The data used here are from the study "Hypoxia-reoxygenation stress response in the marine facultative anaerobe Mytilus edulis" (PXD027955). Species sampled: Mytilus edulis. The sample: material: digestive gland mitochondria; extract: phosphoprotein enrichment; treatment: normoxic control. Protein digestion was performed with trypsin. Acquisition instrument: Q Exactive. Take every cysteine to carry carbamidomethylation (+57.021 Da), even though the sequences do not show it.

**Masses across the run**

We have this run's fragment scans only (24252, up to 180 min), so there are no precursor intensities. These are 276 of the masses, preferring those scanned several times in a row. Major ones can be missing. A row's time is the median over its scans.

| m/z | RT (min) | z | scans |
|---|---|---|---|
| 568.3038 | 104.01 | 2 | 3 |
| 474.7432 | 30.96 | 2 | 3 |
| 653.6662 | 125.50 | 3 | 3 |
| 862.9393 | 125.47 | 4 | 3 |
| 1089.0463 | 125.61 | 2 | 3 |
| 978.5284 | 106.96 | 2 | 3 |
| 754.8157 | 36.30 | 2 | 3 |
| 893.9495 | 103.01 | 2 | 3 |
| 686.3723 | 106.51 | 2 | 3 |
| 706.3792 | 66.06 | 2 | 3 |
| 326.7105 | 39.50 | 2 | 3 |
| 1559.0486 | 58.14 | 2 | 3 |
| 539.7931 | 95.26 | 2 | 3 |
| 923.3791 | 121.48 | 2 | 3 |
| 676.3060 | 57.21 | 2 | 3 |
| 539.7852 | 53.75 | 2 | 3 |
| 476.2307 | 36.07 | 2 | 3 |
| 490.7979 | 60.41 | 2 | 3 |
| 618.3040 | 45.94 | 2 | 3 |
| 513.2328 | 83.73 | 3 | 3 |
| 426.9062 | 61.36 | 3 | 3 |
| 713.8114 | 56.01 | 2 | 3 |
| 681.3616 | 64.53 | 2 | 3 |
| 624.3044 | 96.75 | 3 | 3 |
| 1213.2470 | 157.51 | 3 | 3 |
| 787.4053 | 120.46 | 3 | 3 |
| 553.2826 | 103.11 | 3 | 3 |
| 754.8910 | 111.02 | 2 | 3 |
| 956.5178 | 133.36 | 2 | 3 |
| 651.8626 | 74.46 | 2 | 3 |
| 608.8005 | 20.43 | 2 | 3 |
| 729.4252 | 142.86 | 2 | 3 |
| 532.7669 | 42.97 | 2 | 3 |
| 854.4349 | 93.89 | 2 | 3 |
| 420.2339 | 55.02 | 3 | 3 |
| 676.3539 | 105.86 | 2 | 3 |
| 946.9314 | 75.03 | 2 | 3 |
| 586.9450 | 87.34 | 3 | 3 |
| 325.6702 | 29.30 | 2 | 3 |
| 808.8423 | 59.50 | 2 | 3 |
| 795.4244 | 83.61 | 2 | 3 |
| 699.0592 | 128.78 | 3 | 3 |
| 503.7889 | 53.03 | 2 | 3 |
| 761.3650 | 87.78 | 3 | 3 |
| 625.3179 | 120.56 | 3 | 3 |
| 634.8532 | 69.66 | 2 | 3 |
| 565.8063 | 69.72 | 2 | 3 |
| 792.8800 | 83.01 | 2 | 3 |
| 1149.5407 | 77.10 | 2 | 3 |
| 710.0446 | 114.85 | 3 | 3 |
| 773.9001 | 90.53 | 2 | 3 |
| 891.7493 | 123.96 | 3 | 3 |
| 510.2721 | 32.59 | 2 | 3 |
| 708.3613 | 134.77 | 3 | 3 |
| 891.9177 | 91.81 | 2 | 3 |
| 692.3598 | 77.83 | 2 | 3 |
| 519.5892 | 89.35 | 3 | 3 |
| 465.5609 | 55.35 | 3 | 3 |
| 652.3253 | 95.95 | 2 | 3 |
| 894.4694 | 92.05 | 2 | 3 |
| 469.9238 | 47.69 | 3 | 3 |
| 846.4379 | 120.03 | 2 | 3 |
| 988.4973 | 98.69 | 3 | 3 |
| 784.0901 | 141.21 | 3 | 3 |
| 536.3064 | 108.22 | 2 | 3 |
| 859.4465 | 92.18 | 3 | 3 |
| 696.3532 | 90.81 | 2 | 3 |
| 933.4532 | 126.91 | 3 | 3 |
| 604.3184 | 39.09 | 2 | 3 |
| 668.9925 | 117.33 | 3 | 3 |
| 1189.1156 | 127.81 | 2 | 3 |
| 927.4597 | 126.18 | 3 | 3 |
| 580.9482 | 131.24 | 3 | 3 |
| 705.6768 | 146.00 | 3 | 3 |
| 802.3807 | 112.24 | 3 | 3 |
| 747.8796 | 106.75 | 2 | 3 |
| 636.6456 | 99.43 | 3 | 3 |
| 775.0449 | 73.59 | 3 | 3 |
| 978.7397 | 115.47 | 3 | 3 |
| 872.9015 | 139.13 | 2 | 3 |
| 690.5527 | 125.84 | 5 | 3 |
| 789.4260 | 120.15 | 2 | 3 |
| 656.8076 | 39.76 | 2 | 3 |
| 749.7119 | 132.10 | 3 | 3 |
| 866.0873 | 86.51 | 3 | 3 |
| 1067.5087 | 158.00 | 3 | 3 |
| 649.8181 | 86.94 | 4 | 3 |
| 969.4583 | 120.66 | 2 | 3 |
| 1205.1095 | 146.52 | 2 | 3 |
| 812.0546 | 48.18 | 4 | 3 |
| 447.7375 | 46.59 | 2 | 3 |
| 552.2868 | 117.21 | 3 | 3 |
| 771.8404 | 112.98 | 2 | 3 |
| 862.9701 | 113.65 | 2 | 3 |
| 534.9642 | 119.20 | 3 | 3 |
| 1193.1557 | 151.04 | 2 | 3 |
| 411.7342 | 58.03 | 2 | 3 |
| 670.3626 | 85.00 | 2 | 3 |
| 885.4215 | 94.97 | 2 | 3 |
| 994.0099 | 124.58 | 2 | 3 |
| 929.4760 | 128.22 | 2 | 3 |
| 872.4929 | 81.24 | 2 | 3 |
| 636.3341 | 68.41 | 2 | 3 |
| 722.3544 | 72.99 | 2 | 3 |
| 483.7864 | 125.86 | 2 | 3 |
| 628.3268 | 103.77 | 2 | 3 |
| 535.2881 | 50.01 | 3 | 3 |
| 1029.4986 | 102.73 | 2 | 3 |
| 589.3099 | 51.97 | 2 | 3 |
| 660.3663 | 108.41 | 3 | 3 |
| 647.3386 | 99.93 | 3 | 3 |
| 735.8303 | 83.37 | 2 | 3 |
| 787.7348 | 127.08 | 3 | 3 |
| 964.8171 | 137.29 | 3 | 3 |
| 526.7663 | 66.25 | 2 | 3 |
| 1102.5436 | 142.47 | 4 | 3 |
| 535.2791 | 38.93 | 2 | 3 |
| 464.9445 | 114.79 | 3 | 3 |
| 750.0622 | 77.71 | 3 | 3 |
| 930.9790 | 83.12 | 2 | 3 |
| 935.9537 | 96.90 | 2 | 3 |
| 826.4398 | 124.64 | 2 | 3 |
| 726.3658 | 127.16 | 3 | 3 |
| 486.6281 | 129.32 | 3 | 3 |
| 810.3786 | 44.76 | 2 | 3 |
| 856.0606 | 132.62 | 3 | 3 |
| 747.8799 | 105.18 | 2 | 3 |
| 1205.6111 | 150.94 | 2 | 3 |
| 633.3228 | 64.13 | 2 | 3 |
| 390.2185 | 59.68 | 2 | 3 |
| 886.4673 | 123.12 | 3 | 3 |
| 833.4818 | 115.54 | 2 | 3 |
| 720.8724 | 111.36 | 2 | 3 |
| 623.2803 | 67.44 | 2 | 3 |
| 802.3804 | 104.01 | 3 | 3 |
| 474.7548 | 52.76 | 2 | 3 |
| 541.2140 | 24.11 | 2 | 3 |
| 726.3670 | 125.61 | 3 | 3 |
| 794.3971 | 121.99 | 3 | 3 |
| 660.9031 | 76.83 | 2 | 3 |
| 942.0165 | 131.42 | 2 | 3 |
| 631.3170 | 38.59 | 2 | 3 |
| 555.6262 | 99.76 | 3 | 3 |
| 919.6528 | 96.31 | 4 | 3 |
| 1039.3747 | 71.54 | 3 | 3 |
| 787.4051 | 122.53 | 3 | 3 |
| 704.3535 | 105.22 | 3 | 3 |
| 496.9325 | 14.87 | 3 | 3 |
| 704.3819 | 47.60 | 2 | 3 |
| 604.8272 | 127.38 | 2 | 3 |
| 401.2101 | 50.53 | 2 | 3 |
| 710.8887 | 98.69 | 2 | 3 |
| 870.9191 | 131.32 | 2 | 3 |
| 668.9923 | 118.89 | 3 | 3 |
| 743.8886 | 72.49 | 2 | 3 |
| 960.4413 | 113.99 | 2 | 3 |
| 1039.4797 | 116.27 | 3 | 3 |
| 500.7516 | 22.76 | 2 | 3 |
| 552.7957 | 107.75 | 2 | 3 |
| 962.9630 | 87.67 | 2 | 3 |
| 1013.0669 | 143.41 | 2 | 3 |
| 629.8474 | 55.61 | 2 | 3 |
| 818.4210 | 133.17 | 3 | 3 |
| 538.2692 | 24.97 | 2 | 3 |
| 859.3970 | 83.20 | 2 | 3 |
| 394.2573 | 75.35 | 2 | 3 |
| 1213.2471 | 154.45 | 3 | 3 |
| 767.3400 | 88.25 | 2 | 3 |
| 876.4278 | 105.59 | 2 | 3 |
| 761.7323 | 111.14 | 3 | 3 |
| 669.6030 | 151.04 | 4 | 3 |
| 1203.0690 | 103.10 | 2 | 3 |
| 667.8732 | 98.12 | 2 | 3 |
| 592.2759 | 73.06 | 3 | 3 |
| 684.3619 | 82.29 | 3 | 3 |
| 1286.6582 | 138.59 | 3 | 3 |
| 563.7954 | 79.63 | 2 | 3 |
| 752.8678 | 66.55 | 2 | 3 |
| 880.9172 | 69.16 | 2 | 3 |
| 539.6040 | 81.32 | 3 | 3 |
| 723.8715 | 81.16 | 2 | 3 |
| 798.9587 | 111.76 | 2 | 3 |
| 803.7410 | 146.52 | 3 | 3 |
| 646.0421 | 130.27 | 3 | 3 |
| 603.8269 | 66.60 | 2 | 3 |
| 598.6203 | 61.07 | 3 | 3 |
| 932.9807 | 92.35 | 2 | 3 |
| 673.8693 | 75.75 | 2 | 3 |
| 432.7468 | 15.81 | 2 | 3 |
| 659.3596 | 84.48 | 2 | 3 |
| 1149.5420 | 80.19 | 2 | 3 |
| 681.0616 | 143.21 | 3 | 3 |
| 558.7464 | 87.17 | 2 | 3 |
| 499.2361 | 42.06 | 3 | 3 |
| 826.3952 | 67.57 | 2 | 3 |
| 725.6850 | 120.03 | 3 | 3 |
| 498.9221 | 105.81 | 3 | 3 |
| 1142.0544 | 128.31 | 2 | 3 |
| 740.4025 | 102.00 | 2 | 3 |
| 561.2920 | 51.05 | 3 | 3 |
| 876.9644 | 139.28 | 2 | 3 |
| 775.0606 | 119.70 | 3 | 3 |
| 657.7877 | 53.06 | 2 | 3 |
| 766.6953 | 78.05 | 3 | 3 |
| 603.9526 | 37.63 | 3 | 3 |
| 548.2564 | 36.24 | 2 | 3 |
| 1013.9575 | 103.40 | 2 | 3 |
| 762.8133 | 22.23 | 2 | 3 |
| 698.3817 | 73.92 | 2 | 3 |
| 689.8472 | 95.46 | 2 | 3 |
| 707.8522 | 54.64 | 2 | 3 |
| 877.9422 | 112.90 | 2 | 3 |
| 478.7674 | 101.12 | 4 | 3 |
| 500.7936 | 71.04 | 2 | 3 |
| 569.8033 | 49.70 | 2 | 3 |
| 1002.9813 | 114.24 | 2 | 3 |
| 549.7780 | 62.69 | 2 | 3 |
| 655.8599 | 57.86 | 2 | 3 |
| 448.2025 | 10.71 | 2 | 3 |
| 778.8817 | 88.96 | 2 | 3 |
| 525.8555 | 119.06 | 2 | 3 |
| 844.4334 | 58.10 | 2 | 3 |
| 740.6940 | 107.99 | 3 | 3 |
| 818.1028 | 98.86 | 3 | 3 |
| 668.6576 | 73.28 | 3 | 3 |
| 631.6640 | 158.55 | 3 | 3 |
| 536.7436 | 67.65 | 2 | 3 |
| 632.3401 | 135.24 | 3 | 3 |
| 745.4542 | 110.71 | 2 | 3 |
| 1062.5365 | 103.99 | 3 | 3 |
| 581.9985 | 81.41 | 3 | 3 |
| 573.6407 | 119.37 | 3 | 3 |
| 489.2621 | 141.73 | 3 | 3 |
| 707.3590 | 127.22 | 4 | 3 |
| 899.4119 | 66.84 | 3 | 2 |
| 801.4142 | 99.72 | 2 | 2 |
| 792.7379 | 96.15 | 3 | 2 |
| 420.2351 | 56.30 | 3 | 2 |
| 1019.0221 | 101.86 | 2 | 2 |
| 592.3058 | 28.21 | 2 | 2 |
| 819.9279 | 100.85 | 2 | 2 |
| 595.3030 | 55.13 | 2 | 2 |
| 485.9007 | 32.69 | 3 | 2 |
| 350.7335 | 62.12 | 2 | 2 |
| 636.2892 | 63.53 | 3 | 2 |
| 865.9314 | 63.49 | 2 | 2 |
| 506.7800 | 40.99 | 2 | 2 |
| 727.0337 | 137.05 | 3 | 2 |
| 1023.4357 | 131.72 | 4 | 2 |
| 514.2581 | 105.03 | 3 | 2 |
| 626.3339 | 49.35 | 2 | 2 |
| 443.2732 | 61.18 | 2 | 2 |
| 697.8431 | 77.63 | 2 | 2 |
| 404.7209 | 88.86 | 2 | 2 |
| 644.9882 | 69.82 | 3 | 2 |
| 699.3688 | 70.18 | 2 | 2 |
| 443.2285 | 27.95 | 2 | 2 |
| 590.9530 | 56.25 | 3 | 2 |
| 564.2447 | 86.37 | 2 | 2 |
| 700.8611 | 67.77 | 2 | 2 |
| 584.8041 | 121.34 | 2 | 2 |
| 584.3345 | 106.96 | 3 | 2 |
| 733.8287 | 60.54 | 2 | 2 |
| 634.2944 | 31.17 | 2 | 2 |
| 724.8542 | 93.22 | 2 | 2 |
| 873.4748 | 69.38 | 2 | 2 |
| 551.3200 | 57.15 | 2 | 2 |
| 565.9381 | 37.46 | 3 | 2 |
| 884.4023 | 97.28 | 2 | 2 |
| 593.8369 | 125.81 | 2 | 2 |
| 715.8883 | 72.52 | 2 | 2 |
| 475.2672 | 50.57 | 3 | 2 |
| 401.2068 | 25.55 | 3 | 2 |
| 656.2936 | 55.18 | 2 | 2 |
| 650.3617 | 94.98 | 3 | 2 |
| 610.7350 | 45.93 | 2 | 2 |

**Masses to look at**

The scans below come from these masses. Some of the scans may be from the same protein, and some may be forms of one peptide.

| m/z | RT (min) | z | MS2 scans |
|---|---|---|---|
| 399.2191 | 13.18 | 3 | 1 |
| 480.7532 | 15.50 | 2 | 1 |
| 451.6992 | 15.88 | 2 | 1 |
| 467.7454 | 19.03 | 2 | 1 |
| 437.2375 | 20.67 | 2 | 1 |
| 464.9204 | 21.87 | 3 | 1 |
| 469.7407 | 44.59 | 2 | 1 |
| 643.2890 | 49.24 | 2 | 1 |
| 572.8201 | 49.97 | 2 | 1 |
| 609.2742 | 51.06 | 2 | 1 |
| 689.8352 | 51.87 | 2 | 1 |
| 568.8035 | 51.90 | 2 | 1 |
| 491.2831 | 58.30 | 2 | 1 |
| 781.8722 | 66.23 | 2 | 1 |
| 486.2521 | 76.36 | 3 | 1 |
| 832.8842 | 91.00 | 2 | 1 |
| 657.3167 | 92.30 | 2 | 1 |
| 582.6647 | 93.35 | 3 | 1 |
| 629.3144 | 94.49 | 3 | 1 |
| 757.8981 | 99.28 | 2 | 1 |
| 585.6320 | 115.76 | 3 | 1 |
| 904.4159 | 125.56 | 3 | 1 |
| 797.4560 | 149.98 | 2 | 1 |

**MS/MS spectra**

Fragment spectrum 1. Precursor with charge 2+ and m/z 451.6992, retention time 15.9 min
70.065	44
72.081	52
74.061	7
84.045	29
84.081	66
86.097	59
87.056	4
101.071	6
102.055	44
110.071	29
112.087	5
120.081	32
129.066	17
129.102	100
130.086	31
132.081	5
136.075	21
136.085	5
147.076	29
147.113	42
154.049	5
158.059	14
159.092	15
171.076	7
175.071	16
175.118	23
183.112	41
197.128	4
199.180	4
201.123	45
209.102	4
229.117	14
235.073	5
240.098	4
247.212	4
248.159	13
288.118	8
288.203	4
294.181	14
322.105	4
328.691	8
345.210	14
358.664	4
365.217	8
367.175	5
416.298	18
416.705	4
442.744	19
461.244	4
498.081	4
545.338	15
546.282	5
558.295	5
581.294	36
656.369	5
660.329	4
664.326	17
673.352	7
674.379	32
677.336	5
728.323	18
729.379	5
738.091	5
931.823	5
Putative IDs:
#1 SSM[Oxidation]SEAFK - near certain
Labelled peaks: immonium E-H2O = 84.045, immonium K-NH3 = 84.081, immonium E = 102.055, immonium F = 120.081, y1-H2O = 129.102, y1-NH3 = 130.086, a2 = 147.076, y1 = 147.113, b2 = 175.071, internal SEA = 288.118, y2 = 294.181, b3 = 322.105, y3 = 365.217, y5 = 581.294, y6-CH4SO = 664.326, y6 = 728.323

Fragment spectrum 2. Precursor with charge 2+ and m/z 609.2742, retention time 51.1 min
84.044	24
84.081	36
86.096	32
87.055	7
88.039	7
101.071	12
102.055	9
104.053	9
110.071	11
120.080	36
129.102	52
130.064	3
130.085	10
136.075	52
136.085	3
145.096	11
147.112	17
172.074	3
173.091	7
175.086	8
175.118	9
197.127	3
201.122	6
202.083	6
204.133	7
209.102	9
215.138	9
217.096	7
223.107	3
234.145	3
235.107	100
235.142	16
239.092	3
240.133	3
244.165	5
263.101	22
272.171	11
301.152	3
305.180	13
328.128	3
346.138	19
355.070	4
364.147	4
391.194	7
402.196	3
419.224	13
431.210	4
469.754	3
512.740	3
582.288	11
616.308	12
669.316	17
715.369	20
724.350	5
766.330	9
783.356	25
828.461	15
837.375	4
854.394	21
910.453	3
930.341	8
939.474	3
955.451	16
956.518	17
Putative IDs:
#1 DFTANSYNTGK - near certain
Labelled peaks: immonium K-NH3 = 84.081, immonium N = 87.055, a1 = 88.039, immonium F = 120.080, y1-H2O = 129.102, y1-NH3 = 130.085, immonium Y = 136.075, internal TA-CO = 145.096, y1 = 147.112, internal TA = 173.091, internal NS = 202.083, y2 = 204.133, a2 = 235.107, b2 = 263.101, y3 = 305.180, b3-H2O = 346.138, b3 = 364.147, y4-NH3 = 402.196, y4 = 419.224, y5 = 582.288, y6 = 669.316, y7-NH3 = 766.330, y7 = 783.356, y8-NH3 = 837.375, y8 = 854.394, y9 = 955.451

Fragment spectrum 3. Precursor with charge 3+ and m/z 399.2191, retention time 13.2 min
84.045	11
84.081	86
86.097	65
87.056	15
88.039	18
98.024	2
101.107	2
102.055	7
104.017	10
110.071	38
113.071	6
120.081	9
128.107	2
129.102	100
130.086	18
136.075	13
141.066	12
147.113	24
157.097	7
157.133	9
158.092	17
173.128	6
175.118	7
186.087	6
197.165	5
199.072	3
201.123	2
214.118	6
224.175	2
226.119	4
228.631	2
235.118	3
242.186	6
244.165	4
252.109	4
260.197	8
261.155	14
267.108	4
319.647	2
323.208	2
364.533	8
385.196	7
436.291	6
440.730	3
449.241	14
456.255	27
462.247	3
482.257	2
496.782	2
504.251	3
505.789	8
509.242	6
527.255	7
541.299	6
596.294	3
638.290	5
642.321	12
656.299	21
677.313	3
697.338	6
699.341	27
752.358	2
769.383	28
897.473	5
Putative IDs:
#1 NALKIEEHNK - near certain
Labelled peaks: immonium E-H2O = 84.045, immonium K-NH3 = 84.081, immonium L/I = 86.097, a1 = 87.056, immonium K = 101.107, immonium E = 102.055, immonium H = 110.071, y1-H2O = 129.102, y1-NH3 = 130.086, y1 = 147.113, a2 = 158.092, b2 = 186.087, internal LK = 242.186, internal HN = 252.109, y2 = 261.155, internal EH = 267.108, y5-H2O(2+) = 319.647, y6(2+) = 385.196, y7-NH3(2+) = 440.730, y7(2+) = 449.241, y8-H2O(2+) = 496.782, y8(2+) = 505.789, y4-H2O = 509.242, y4 = 527.255, y9(2+) = 541.299, y5-H2O = 638.290, y5 = 656.299, y6-NH3 = 752.358, y6 = 769.383, y7 = 897.473

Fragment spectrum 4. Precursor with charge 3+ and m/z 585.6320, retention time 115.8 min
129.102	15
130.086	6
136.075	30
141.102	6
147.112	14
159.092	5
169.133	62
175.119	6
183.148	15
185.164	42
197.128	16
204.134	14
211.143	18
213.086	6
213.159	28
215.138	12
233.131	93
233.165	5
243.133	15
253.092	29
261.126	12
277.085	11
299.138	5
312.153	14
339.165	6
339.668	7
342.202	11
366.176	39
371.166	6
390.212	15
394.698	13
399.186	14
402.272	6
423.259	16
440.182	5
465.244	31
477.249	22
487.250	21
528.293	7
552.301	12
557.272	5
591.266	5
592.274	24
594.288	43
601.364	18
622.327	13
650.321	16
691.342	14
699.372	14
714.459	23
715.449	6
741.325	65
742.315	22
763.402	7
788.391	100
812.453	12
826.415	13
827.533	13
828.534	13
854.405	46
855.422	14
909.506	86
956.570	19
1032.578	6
Putative IDs:
#1 DHLVEM[Oxidation]LLPVDSWGK - near certain
Labelled peaks: y1-H2O = 129.102, y1-NH3 = 130.086, y1 = 147.112, immonium W = 159.092, y2 = 204.134, b2 = 253.092, internal PVD = 312.153, internal LVE = 342.202, b3 = 366.176, b6(2+) = 371.166, y3 = 390.212, y7(2+) = 394.698, internal PVDS = 399.186, b4 = 465.244, y4 = 477.249, y5 = 592.274, b5 = 594.288, y6 = 691.342, b6 = 741.325, y7 = 788.391, a7 = 826.415, b7 = 854.405

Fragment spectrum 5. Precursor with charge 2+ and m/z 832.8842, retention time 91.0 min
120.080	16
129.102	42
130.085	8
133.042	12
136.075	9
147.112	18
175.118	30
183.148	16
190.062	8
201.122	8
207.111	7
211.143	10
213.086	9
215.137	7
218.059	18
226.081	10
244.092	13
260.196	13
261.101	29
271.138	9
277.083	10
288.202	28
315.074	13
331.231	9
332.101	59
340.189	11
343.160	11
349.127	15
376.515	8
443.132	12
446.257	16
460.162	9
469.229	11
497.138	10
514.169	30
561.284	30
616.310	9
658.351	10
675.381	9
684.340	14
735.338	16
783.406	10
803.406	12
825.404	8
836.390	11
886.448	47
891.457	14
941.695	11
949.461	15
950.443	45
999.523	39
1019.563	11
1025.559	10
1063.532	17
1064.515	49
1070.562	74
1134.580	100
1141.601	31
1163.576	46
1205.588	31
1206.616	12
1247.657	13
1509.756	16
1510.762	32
Putative IDs:
#1 CGNQAAIM[Oxidation]ELDDALK - near certain
Labelled peaks: y1-H2O = 129.102, y1-NH3 = 130.085, a1 = 133.042, y1 = 147.112, a2 = 190.062, b2 = 218.059, y2 = 260.196, internal QAA = 271.138, b3-NH3 = 315.074, y3 = 331.231, b3 = 332.101, b4-NH3 = 443.132, y4 = 446.257, b4 = 460.162, b5-NH3 = 514.169, y5 = 561.284, y7 = 803.406, y8-CH4SO = 886.448, y8 = 950.443, y9-CH4SO = 999.523, y9 = 1063.532, y10-CH4SO = 1070.562, y10 = 1134.580, y11-CH4SO = 1141.601, y11 = 1205.588

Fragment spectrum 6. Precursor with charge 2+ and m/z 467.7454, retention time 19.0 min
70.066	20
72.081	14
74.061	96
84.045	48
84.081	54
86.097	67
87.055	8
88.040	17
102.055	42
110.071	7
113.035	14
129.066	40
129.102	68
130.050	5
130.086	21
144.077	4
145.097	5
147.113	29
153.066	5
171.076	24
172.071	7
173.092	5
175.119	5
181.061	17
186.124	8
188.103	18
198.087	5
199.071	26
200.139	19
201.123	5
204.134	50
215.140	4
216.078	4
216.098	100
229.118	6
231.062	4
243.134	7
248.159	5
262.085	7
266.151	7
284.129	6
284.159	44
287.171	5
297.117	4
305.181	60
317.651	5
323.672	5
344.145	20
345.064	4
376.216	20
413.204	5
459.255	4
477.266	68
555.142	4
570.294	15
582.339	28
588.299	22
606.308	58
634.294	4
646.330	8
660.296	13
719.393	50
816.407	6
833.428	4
Putative IDs:
#1 TNIETATGK - near certain
Labelled peaks: a1 = 74.061, immonium E-H2O = 84.045, immonium K-NH3 = 84.081, immonium L/I = 86.097, immonium N = 87.055, immonium E = 102.055, y1-H2O = 129.102, y1-NH3 = 130.086, internal TA-CO = 145.097, y1 = 147.113, internal TA = 173.092, y2-H2O = 186.124, a2 = 188.103, b2-H2O = 198.087, b2-NH3 = 199.071, y2 = 204.134, internal IE-CO = 215.140, b2 = 216.098, internal IE = 243.134, y3-H2O = 287.171, y3 = 305.181, y4 = 376.216, y5-H2O = 459.255, y5 = 477.266, y6-H2O = 588.299, y6 = 606.308, y7 = 719.393, y8-NH3 = 816.407, y8 = 833.428

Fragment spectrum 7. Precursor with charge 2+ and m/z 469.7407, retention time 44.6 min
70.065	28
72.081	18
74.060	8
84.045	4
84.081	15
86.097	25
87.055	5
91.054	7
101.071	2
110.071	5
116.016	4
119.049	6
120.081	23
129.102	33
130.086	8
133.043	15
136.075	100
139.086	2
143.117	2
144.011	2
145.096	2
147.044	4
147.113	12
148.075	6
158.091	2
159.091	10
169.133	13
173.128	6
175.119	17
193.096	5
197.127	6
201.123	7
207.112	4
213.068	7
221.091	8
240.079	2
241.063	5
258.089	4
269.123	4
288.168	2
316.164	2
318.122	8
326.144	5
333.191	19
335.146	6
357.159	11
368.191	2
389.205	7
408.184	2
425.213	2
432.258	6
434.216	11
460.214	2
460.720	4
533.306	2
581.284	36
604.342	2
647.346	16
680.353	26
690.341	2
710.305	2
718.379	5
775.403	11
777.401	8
Putative IDs:
#1 YGNATVWK - near certain
Labelled peaks: immonium V = 72.081, immonium T = 74.060, immonium K-NH3 = 84.081, immonium N = 87.055, y1-H2O = 129.102, y1-NH3 = 130.086, immonium Y = 136.075, y1 = 147.113, immonium W = 159.091, a2 = 193.096, b2 = 221.091, y2-NH3 = 316.164, y2 = 333.191, y3 = 432.258, y4 = 533.306, y5 = 604.342, y6 = 718.379, y7 = 775.403
Likely co-fragmented peptide: CPVFVCR (2+, m/z 469.22): y1 = 175.119, b2 = 258.089, y2 = 335.146, b3 = 357.159, y3 = 434.216, y4 = 581.284, y5 = 680.353, y6 = 777.401

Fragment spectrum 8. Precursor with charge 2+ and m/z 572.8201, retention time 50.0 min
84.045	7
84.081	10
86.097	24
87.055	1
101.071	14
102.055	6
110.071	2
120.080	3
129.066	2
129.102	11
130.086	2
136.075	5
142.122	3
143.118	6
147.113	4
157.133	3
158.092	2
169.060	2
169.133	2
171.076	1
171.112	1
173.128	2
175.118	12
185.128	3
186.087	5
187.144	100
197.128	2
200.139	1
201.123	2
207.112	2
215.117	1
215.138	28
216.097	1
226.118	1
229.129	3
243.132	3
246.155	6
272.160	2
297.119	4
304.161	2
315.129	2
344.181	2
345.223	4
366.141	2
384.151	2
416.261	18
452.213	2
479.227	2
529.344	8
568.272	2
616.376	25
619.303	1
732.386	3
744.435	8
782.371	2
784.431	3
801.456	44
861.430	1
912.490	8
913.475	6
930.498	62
Putative IDs:
#1 TLEGQSIAVAR - near certain
Labelled peaks: immonium E-H2O = 84.045, immonium L/I = 86.097, immonium Q = 101.071, immonium E = 102.055, internal AV-CO = 143.118, internal IA-CO = 157.133, y1-NH3 = 158.092, internal AV = 171.112, internal SI-CO = 173.128, y1 = 175.118, internal IA = 185.128, internal GQ = 186.087, a2 = 187.144, b2-H2O = 197.128, internal SI = 201.123, b2 = 215.138, internal QS = 216.097, y2-NH3 = 229.129, internal LE = 243.132, y2 = 246.155, internal SIA = 272.160, internal EGQ-H2O = 297.119, internal EGQ = 315.129, b3 = 344.181, y3 = 345.223, y4 = 416.261, y5 = 529.344, y6 = 616.376, y7 = 744.435, y8-NH3 = 784.431, y8 = 801.456, y9-H2O = 912.490, y9-NH3 = 913.475, y9 = 930.498

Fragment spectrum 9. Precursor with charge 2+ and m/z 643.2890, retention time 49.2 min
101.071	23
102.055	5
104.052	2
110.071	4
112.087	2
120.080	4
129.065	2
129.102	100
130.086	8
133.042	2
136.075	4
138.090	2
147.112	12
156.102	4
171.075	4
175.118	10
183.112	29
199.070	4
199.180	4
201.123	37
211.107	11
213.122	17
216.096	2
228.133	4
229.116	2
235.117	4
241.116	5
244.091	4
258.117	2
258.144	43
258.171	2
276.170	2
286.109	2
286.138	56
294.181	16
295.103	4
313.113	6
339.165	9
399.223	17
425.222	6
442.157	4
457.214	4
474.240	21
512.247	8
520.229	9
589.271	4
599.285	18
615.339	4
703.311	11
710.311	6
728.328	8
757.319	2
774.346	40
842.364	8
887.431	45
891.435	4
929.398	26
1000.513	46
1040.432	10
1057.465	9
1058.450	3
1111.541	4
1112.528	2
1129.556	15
Putative IDs:
#1 EVQSNESSMFK - near certain
Labelled peaks: immonium Q = 101.071, a1 = 102.055, immonium M = 104.052, immonium F = 120.080, y1-H2O = 129.102, y1-NH3 = 130.086, y1 = 147.112, a2 = 201.123, b2-H2O = 211.107, b2 = 229.116, y2-H2O = 276.170, y2 = 294.181, b3-H2O = 339.165, y3 = 425.222, y4 = 512.247, y9-H2O(2+) = 520.229, y5 = 599.285, y6-H2O = 710.311, y6 = 728.328, y7 = 842.364, y8 = 929.398, y9-NH3 = 1040.432, y9 = 1057.465

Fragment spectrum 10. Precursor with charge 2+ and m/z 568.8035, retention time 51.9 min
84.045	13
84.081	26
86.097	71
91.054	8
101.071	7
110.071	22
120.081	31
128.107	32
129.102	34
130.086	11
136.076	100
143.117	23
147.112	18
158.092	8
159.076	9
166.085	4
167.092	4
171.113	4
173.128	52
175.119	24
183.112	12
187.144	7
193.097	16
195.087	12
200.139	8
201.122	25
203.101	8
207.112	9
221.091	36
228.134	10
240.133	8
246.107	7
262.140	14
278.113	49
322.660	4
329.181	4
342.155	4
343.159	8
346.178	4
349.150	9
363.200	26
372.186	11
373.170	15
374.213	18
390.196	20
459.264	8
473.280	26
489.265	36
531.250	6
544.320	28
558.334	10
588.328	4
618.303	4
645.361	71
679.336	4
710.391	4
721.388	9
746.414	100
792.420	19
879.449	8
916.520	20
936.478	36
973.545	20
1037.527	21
Putative IDs:
#1 VTGSFGVVQDK - near certain
Labelled peaks: immonium Q-NH3 = 84.045, immonium K-NH3 = 84.081, immonium Q = 101.071, immonium F = 120.081, y1-H2O = 129.102, y1-NH3 = 130.086, y1 = 147.112, a2 = 173.128, b2-H2O = 183.112, b2 = 201.122, b3-H2O = 240.133, internal TGS = 246.107, y2 = 262.140, internal VQD = 343.159, internal GSFG = 349.150, y3-H2O = 372.186, y3-NH3 = 373.170, y3 = 390.196, y4 = 489.265, b6-H2O = 531.250, y5 = 588.328, y6 = 645.361, y7 = 792.420, y8 = 879.449, y9 = 936.478, y10 = 1037.527

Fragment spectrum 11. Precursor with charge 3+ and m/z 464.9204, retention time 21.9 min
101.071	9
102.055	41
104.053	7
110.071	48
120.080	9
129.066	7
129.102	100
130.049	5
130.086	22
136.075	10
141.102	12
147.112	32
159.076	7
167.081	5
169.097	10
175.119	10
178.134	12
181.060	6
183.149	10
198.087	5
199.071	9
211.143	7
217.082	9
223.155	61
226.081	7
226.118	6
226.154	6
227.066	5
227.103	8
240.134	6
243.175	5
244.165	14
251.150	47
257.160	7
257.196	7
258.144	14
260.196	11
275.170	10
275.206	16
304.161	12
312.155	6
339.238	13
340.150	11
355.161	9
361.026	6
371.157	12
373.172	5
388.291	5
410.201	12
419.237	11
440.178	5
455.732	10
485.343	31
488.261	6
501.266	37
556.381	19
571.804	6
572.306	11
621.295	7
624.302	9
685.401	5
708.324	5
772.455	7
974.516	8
Putative IDs:
#1 HIPASDSEAPLKK - near certain
Labelled peaks: immonium E = 102.055, immonium H = 110.071, y1-H2O = 129.102, y1-NH3 = 130.086, y1 = 147.112, a2 = 223.155, y4(2+) = 243.175, b2 = 251.150, y2-H2O = 257.196, y2 = 275.206, internal PLK = 339.238, internal PASD = 371.157, y3 = 388.291, b4 = 419.237, y4 = 485.343, b5-H2O = 488.261, y5 = 556.381, y11(2+) = 571.804, b6 = 621.295, b7 = 708.324, y7 = 772.455, y9 = 974.516

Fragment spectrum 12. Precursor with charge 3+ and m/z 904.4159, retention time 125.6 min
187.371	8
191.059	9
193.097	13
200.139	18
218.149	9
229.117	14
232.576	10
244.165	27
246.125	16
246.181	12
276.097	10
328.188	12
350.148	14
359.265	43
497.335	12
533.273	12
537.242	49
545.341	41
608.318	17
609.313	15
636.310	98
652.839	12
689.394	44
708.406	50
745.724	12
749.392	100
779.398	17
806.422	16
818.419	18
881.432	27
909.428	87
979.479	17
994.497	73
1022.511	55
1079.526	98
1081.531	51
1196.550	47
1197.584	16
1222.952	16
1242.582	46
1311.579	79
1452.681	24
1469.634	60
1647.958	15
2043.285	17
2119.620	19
Putative IDs:
#1 NLDHGVLCIGYGTDDSGNDYWLVK - near certain
Labelled peaks: a2 = 200.139, internal LD = 229.117, y2 = 246.181, internal YW = 350.148, y3 = 359.265, b5 = 537.242, y4 = 545.341, a6 = 608.318, b6 = 636.310, y5 = 708.406, b7 = 749.392, a8 = 881.432, b8 = 909.428, y8 = 994.497, b9 = 1022.511, b10 = 1079.526, y9 = 1081.531, y10 = 1196.550, b11 = 1242.582, y11 = 1311.579, y13 = 1469.634

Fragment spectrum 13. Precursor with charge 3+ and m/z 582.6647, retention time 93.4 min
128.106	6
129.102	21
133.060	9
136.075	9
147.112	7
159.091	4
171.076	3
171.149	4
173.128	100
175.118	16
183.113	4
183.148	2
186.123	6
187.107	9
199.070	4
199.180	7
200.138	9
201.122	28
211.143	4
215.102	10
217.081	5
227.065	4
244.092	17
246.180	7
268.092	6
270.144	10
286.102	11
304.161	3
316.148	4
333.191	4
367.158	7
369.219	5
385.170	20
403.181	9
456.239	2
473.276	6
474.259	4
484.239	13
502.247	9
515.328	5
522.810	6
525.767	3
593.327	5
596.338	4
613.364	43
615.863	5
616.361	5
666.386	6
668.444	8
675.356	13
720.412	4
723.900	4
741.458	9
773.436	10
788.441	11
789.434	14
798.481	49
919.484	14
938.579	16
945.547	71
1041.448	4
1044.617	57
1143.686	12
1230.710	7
Putative IDs:
#1 TVVDTSVVFGKPLVER - near certain
Labelled peaks: a2 = 173.128, y1 = 175.118, b2-H2O = 183.113, internal PL-CO = 183.148, internal GK = 186.123, internal SV = 187.107, internal DT-H2O = 199.070, b2 = 201.122, internal PL = 211.143, internal VD = 215.102, internal DT = 217.081, y2 = 304.161, internal VDT = 316.148, internal FGK = 333.191, internal VDTS = 403.181, y8(2+) = 473.276, y9(2+) = 522.810, y5-NH3 = 596.338, y5 = 613.364, y11(2+) = 615.863, y11(2+)+i = 616.361, y12(2+) = 666.386, y13(2+) = 723.900, y6 = 741.458, y14(2+) = 773.436, y7 = 798.481, y8 = 945.547, y9 = 1044.617, y10 = 1143.686, y11 = 1230.710

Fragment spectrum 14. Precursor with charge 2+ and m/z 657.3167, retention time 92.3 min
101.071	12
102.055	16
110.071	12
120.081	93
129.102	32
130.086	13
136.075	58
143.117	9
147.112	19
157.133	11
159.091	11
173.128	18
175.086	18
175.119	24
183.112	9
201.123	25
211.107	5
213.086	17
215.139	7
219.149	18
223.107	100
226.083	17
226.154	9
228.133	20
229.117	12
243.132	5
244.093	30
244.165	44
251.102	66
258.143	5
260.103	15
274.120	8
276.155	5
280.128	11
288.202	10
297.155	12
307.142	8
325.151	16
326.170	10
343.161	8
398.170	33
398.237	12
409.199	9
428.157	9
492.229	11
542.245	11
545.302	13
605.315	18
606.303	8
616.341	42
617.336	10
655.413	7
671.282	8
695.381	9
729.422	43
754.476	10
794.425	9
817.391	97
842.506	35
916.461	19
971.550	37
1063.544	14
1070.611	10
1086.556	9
Putative IDs:
#1 SYFVPDLSEEK - near certain
Labelled peaks: immonium E = 102.055, immonium F = 120.081, y1-H2O = 129.102, y1-NH3 = 130.086, immonium Y = 136.075, y1 = 147.112, internal LS-CO = 173.128, internal LS-H2O = 183.112, internal LS = 201.123, internal PD = 213.086, a2 = 223.107, internal DL = 229.117, b2 = 251.102, y2-H2O = 258.143, y2 = 276.155, internal PDL = 326.170, b3 = 398.170, y7(2+) = 409.199, y4 = 492.229, internal PDLSE = 542.245, y5 = 605.315, internal PDLSEE = 671.282, y7 = 817.391, y8 = 916.461
Likely co-fragmented peptide: ENVELLAQELR (2+, m/z 657.36): y1 = 175.119, b2 = 244.093, y2 = 288.202, b3 = 343.161, y4 = 545.302, y5 = 616.341, y6 = 729.422, y7 = 842.506, y8 = 971.550, y9 = 1070.611

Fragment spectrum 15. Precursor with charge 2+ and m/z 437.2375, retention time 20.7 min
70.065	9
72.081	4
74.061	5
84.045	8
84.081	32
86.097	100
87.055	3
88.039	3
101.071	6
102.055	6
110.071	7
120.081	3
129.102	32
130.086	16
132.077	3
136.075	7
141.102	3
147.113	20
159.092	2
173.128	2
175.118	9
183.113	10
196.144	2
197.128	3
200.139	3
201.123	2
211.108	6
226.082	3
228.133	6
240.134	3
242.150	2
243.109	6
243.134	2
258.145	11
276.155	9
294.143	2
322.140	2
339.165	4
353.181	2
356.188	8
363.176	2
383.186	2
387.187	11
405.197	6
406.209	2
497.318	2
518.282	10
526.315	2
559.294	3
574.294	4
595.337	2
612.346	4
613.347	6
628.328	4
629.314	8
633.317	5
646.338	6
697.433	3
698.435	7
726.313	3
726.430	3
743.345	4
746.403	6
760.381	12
Putative IDs:
#1 LNQLEEK - very likely
#2 INQLEEK - long shot
Labelled peaks (best match): immonium E-H2O = 84.045, immonium K-NH3 = 84.081, immonium L/I = 86.097, immonium N = 87.055, immonium Q = 101.071, immonium E = 102.055, y1-H2O = 129.102, y1-NH3 = 130.086, y1 = 147.113, a2 = 200.139, b2-NH3 = 211.108, b2 = 228.133, internal QL = 242.150, internal NQ = 243.109, internal LE = 243.134, y2-H2O = 258.145, y2 = 276.155, b3-NH3 = 339.165, b3 = 356.188, y3-H2O = 387.187, y3 = 405.197, y4 = 518.282, y5-H2O = 628.328, y5-NH3 = 629.314, y5 = 646.338, y6 = 760.381

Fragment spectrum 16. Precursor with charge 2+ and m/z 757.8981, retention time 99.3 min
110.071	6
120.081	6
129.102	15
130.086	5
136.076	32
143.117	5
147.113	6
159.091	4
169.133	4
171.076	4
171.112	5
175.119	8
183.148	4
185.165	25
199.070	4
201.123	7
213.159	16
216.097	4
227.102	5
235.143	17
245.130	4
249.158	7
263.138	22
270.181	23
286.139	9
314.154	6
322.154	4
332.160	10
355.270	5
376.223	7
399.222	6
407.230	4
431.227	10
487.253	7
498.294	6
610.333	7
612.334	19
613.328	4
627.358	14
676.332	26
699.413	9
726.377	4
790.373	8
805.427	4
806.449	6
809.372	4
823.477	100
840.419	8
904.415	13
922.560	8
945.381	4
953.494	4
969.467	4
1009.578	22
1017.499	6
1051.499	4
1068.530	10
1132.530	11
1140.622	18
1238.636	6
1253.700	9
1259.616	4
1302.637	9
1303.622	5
Putative IDs:
#1 VLGLDINNPGDM[Oxidation]LK - near certain
Labelled peaks: y1-H2O = 129.102, y1-NH3 = 130.086, y1 = 147.113, a2 = 185.165, b2 = 213.159, b3 = 270.181, internal GLD = 286.139, internal LGLD = 399.222, y3 = 407.230, b5 = 498.294, y6-CH4SO = 612.334, y6 = 676.332, y7-CH4SO = 726.377, y7 = 790.373, y8-CH4SO = 840.419, y8 = 904.415, y9 = 1017.499, y10-CH4SO = 1068.530, y10 = 1132.530, y12-CH4SO = 1238.636, y12 = 1302.637

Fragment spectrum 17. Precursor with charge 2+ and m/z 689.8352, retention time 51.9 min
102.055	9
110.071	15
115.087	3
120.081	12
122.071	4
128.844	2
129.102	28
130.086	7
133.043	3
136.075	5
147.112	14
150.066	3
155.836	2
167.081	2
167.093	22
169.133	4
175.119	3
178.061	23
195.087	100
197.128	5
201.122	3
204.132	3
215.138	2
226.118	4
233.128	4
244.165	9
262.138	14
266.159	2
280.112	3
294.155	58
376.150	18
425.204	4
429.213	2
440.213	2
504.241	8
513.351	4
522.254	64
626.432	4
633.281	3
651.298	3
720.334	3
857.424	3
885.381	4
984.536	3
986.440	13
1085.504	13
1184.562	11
Putative IDs:
#1 GHVVTSFEPYDK - near certain
Labelled peaks: immonium E = 102.055, immonium H = 110.071, immonium F = 120.081, y1-H2O = 129.102, y1-NH3 = 130.086, immonium Y = 136.075, y1 = 147.112, a2 = 167.093, b2 = 195.087, internal VT = 201.122, y2 = 262.138, a3 = 266.159, b3 = 294.155, internal PYD = 376.150, y3 = 425.204, b8(2+) = 429.213, y4-H2O = 504.241, y4 = 522.254, y5-H2O = 633.281, y5 = 651.298, b8 = 857.424, y7 = 885.381, y8 = 986.440, y9 = 1085.504, y10 = 1184.562

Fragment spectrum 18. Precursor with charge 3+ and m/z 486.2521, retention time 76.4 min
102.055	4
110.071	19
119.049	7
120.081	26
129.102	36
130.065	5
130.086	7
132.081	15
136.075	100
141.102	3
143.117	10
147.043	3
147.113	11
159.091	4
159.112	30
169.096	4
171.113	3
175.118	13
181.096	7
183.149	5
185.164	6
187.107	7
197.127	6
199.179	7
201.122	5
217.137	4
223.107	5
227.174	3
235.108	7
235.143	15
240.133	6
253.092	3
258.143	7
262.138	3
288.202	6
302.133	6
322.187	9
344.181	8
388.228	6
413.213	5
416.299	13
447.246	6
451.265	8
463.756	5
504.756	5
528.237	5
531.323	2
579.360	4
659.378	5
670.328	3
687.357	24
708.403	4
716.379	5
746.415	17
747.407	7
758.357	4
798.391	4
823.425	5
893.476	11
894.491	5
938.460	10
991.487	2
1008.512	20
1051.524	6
Putative IDs:
#1 VYSVDFSQDLRK - very likely
Labelled peaks: immonium F = 120.081, y1-H2O = 129.102, y1-NH3 = 130.086, immonium Y = 136.075, y1 = 147.113, a2 = 235.143, internal SVD = 302.133, y3 = 416.299, y7(2+) = 447.246, y8(2+) = 504.756, y4 = 531.323, y5 = 659.378, y11-H2O(2+) = 670.328, y6 = 746.415, y7 = 893.476, y8-NH3 = 991.487, y8 = 1008.512

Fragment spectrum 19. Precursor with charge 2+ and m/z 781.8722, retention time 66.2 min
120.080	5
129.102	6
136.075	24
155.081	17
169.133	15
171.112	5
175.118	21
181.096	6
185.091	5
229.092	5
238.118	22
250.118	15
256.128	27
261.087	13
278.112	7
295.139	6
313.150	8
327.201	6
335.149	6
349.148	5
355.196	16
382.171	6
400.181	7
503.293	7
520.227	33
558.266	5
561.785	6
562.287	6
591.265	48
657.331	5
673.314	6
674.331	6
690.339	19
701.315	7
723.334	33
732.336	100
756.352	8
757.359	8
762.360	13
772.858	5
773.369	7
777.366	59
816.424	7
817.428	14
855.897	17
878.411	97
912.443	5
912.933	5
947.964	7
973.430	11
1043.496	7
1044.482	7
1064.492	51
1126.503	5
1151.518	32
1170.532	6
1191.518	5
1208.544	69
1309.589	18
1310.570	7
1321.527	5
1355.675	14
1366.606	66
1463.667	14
Putative IDs:
#1 VPGTGSWTSVAGQCR - near certain
Labelled peaks: internal PG = 155.081, a2 = 169.133, internal VA = 171.112, y1 = 175.118, internal PGT-H2O = 238.118, internal PGT = 256.128, internal PGTG = 313.150, a4 = 327.201, y2 = 335.149, b4 = 355.196, internal PGTGS = 400.181, y4 = 520.227, y5 = 591.265, y6 = 690.339, y14-H2O(2+) = 723.334, y14(2+) = 732.336, prec-H2O(2+) = 772.858, y7 = 777.366, y8 = 878.411, y9 = 1064.492, y10 = 1151.518, y11-NH3 = 1191.518, y11 = 1208.544, y12 = 1309.589, y13 = 1366.606, y14 = 1463.667

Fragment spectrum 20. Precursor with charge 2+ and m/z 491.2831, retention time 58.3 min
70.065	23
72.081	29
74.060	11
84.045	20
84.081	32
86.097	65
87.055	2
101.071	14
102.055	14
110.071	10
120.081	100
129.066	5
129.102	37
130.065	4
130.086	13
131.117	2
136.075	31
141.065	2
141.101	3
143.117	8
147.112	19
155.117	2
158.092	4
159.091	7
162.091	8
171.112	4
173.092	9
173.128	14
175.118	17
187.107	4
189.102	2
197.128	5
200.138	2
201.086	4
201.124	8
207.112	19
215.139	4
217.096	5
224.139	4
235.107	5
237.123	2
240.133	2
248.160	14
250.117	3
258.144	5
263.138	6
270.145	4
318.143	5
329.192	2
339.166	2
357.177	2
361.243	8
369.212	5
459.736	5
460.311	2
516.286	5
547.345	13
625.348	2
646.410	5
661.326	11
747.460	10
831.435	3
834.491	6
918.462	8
Putative IDs:
#1 FSTVSVITK - near certain
Labelled peaks: immonium V = 72.081, immonium T = 74.060, immonium K-NH3 = 84.081, immonium L/I = 86.097, immonium F = 120.081, y1-H2O = 129.102, y1-NH3 = 130.086, y1 = 147.112, internal TV-CO = 173.128, internal VS = 187.107, internal IT-H2O = 197.128, internal TV = 201.124, a2 = 207.112, internal IT = 215.139, b2-H2O = 217.096, b2 = 235.107, y2 = 248.160, b3-H2O = 318.143, y3 = 361.243, y4 = 460.311, y5 = 547.345, y6 = 646.410, y7 = 747.460, y8 = 834.491

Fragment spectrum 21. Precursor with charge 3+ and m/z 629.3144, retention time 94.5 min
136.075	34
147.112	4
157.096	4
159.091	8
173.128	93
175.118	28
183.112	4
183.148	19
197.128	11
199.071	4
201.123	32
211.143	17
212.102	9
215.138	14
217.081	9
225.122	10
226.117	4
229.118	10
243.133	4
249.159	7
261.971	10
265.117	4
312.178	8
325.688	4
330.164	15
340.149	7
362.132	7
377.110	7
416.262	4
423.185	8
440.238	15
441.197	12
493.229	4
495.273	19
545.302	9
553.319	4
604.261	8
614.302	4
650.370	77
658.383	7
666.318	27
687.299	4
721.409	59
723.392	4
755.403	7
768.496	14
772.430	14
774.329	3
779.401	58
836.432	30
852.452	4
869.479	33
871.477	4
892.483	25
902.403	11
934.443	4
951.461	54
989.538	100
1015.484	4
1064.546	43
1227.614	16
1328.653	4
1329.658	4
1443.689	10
Putative IDs:
#1 TVELDTYLDDAPIQHR - near certain
Labelled peaks: immonium Y = 136.075, a2 = 173.128, y1 = 175.118, b2-H2O = 183.112, internal PI-CO = 183.148, internal DT-H2O = 199.071, b2 = 201.123, internal PI = 211.143, internal EL-CO = 215.138, internal DT = 217.081, internal EL-H2O = 225.122, internal VE = 229.118, internal EL = 243.133, internal TY = 265.117, y2 = 312.178, y5(2+) = 325.688, b3 = 330.164, y3 = 440.238, internal LDTY = 493.229, y4 = 553.319, y10(2+) = 614.302, y5 = 650.370, y6 = 721.409, y7 = 836.432, y8-NH3 = 934.443, y8 = 951.461, y9 = 1064.546, y10 = 1227.614, y11 = 1328.653, y11+i = 1329.658, y12 = 1443.689
Likely co-fragmented peptide: DGLTHYSQLPNIEQLR (3+, m/z 628.66): y3 = 416.262, y4 = 545.302, y5 = 658.383, y6 = 772.430, y7 = 869.479, b8 = 902.403, b9 = 1015.484

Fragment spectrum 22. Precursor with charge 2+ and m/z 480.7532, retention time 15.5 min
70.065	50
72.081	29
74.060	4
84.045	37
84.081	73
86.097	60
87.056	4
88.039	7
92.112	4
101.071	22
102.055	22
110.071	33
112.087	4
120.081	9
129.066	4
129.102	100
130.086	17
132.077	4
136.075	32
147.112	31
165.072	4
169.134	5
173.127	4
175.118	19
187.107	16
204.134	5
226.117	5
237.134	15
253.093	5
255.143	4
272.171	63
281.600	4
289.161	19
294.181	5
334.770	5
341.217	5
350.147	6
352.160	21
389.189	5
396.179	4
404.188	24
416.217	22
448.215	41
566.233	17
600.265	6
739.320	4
Putative IDs: no peptide assigned

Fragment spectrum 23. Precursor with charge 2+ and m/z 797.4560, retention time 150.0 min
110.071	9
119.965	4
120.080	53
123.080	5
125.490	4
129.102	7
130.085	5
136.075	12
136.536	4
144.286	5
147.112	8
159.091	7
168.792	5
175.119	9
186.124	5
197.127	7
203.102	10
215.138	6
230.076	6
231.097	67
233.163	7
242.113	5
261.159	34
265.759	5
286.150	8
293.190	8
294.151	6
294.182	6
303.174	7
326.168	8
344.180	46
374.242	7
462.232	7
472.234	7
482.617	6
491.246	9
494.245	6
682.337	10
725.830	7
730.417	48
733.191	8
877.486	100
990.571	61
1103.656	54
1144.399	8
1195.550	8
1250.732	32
Putative IDs:
#1 TELFLIFSNLLQR - near certain
Labelled peaks: immonium F = 120.080, y1 = 175.119, a2 = 203.102, b2 = 231.097, internal LF-CO = 233.163, internal LF = 261.159, y2-NH3 = 286.150, y2 = 303.174, b3-H2O = 326.168, b3 = 344.180, internal LFL = 374.242, internal IFSN = 462.232, b4 = 491.246, y6 = 730.417, y7 = 877.486, y8 = 990.571, y9 = 1103.656, y10 = 1250.732

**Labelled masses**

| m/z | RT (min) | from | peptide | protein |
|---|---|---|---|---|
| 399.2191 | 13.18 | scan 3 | NALKIEEHNK | CTSL (A0A8S3RUK0) |
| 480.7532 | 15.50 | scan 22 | no label | - |
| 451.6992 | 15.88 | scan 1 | SSM[Oxidation]SEAFK | ABCA5 (A0A8S3UP62) |
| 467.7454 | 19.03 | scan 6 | TNIETATGK | PLIN2 (A0A8S3UGE5) |
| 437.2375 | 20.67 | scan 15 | LNQLEEK | PLIN2 (A0A8S3UGE5) |
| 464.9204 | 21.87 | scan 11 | HIPASDSEAPLKK | SLC5A6 (A0A8S3QQM6) |
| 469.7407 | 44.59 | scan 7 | YGNATVWK | Serine/threonine-protein phosphatase (A0A8S3QX18) |
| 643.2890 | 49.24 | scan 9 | EVQSNESSMFK | Actin-modulator (A0A8S3R204) |
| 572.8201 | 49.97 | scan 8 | TLEGQSIAVAR | PLIN2 (A0A8S3UGE5) |
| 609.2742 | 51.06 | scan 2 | DFTANSYNTGK | PLIN2 (A0A8S3UGE5) |
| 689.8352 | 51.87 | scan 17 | GHVVTSFEPYDK | CTSL (A0A8S3RUK0) |
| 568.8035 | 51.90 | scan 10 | VTGSFGVVQDK | PLIN2 (A0A8S3UGE5) |
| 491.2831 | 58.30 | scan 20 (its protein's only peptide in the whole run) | FSTVSVITK | LARP1 (A0A8S3VNA5) (rests on one peptide) |
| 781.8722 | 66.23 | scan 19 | VPGTGSWTSVAGQCR | ABCA5 (A0A8S3UP62) |
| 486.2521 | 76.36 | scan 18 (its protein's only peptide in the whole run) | VYSVDFSQDLRK | Dipeptidase (A0A8S3Q5G6) (rests on one peptide) |
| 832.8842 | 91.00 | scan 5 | CGNQAAIM[Oxidation]ELDDALK | Serine/threonine-protein phosphatase (A0A8S3QX18) |
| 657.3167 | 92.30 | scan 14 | SYFVPDLSEEK | SLC5A6 (A0A8S3QQM6) |
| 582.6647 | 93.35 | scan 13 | TVVDTSVVFGKPLVER | PLIN2 (A0A8S3UGE5) |
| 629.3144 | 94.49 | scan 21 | TVELDTYLDDAPIQHR | a variant or close relative of Actin-modulator (A0A8S3R204) |
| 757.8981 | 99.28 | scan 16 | VLGLDINNPGDM[Oxidation]LK | ABCA5 (A0A8S3UP62) |
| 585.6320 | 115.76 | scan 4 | DHLVEM[Oxidation]LLPVDSWGK | IgGFc-binding protein N-terminal domain-containing protein (A0A8S3PQQ0) |
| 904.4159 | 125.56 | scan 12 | NLDHGVLCIGYGTDDSGNDYWLVK | CTSL (A0A8S3RUK0) |
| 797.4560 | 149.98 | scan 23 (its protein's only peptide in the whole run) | TELFLIFSNLLQR | CYP2U1 (A0A8S3T5X1) (rests on one peptide) |

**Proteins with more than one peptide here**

- Scans 1, 16 and 19: 3 peptides of ABCA5 (MEDL_57467, A0A8S3UP62). These scans cover residues 171-185, 542-555 and 1367-1374 of its 1639 residues.
- Scans 2, 6, 8, 10, 13 and 15: 6 peptides of PLIN2 (MEDL_52588, A0A8S3UGE5). These scans cover residues 8-23, 40-46, 81-91, 215-234 and 255-265 of its 388 residues.
- Scans 3, 12 and 17: 3 peptides of CTSL (MEDL_26167, A0A8S3RUK0). These scans cover residues 8-19, 48-57 and 234-257 of its 285 residues.
- Scans 5 and 7: 2 peptides of Serine/threonine-protein phosphatase (MEDL_12399, A0A8S3QX18). These scans cover residues 140-147 and 272-286 of its 312 residues.
- Scans 9 and 21: 2 peptides of Actin-modulator (MEDL_13894, A0A8S3R204) or of its close relatives.
- Scans 11 and 14: 2 peptides of SLC5A6 (MEDL_13597, A0A8S3QQM6). These scans cover residues 381-391 and 575-587 of its 665 residues.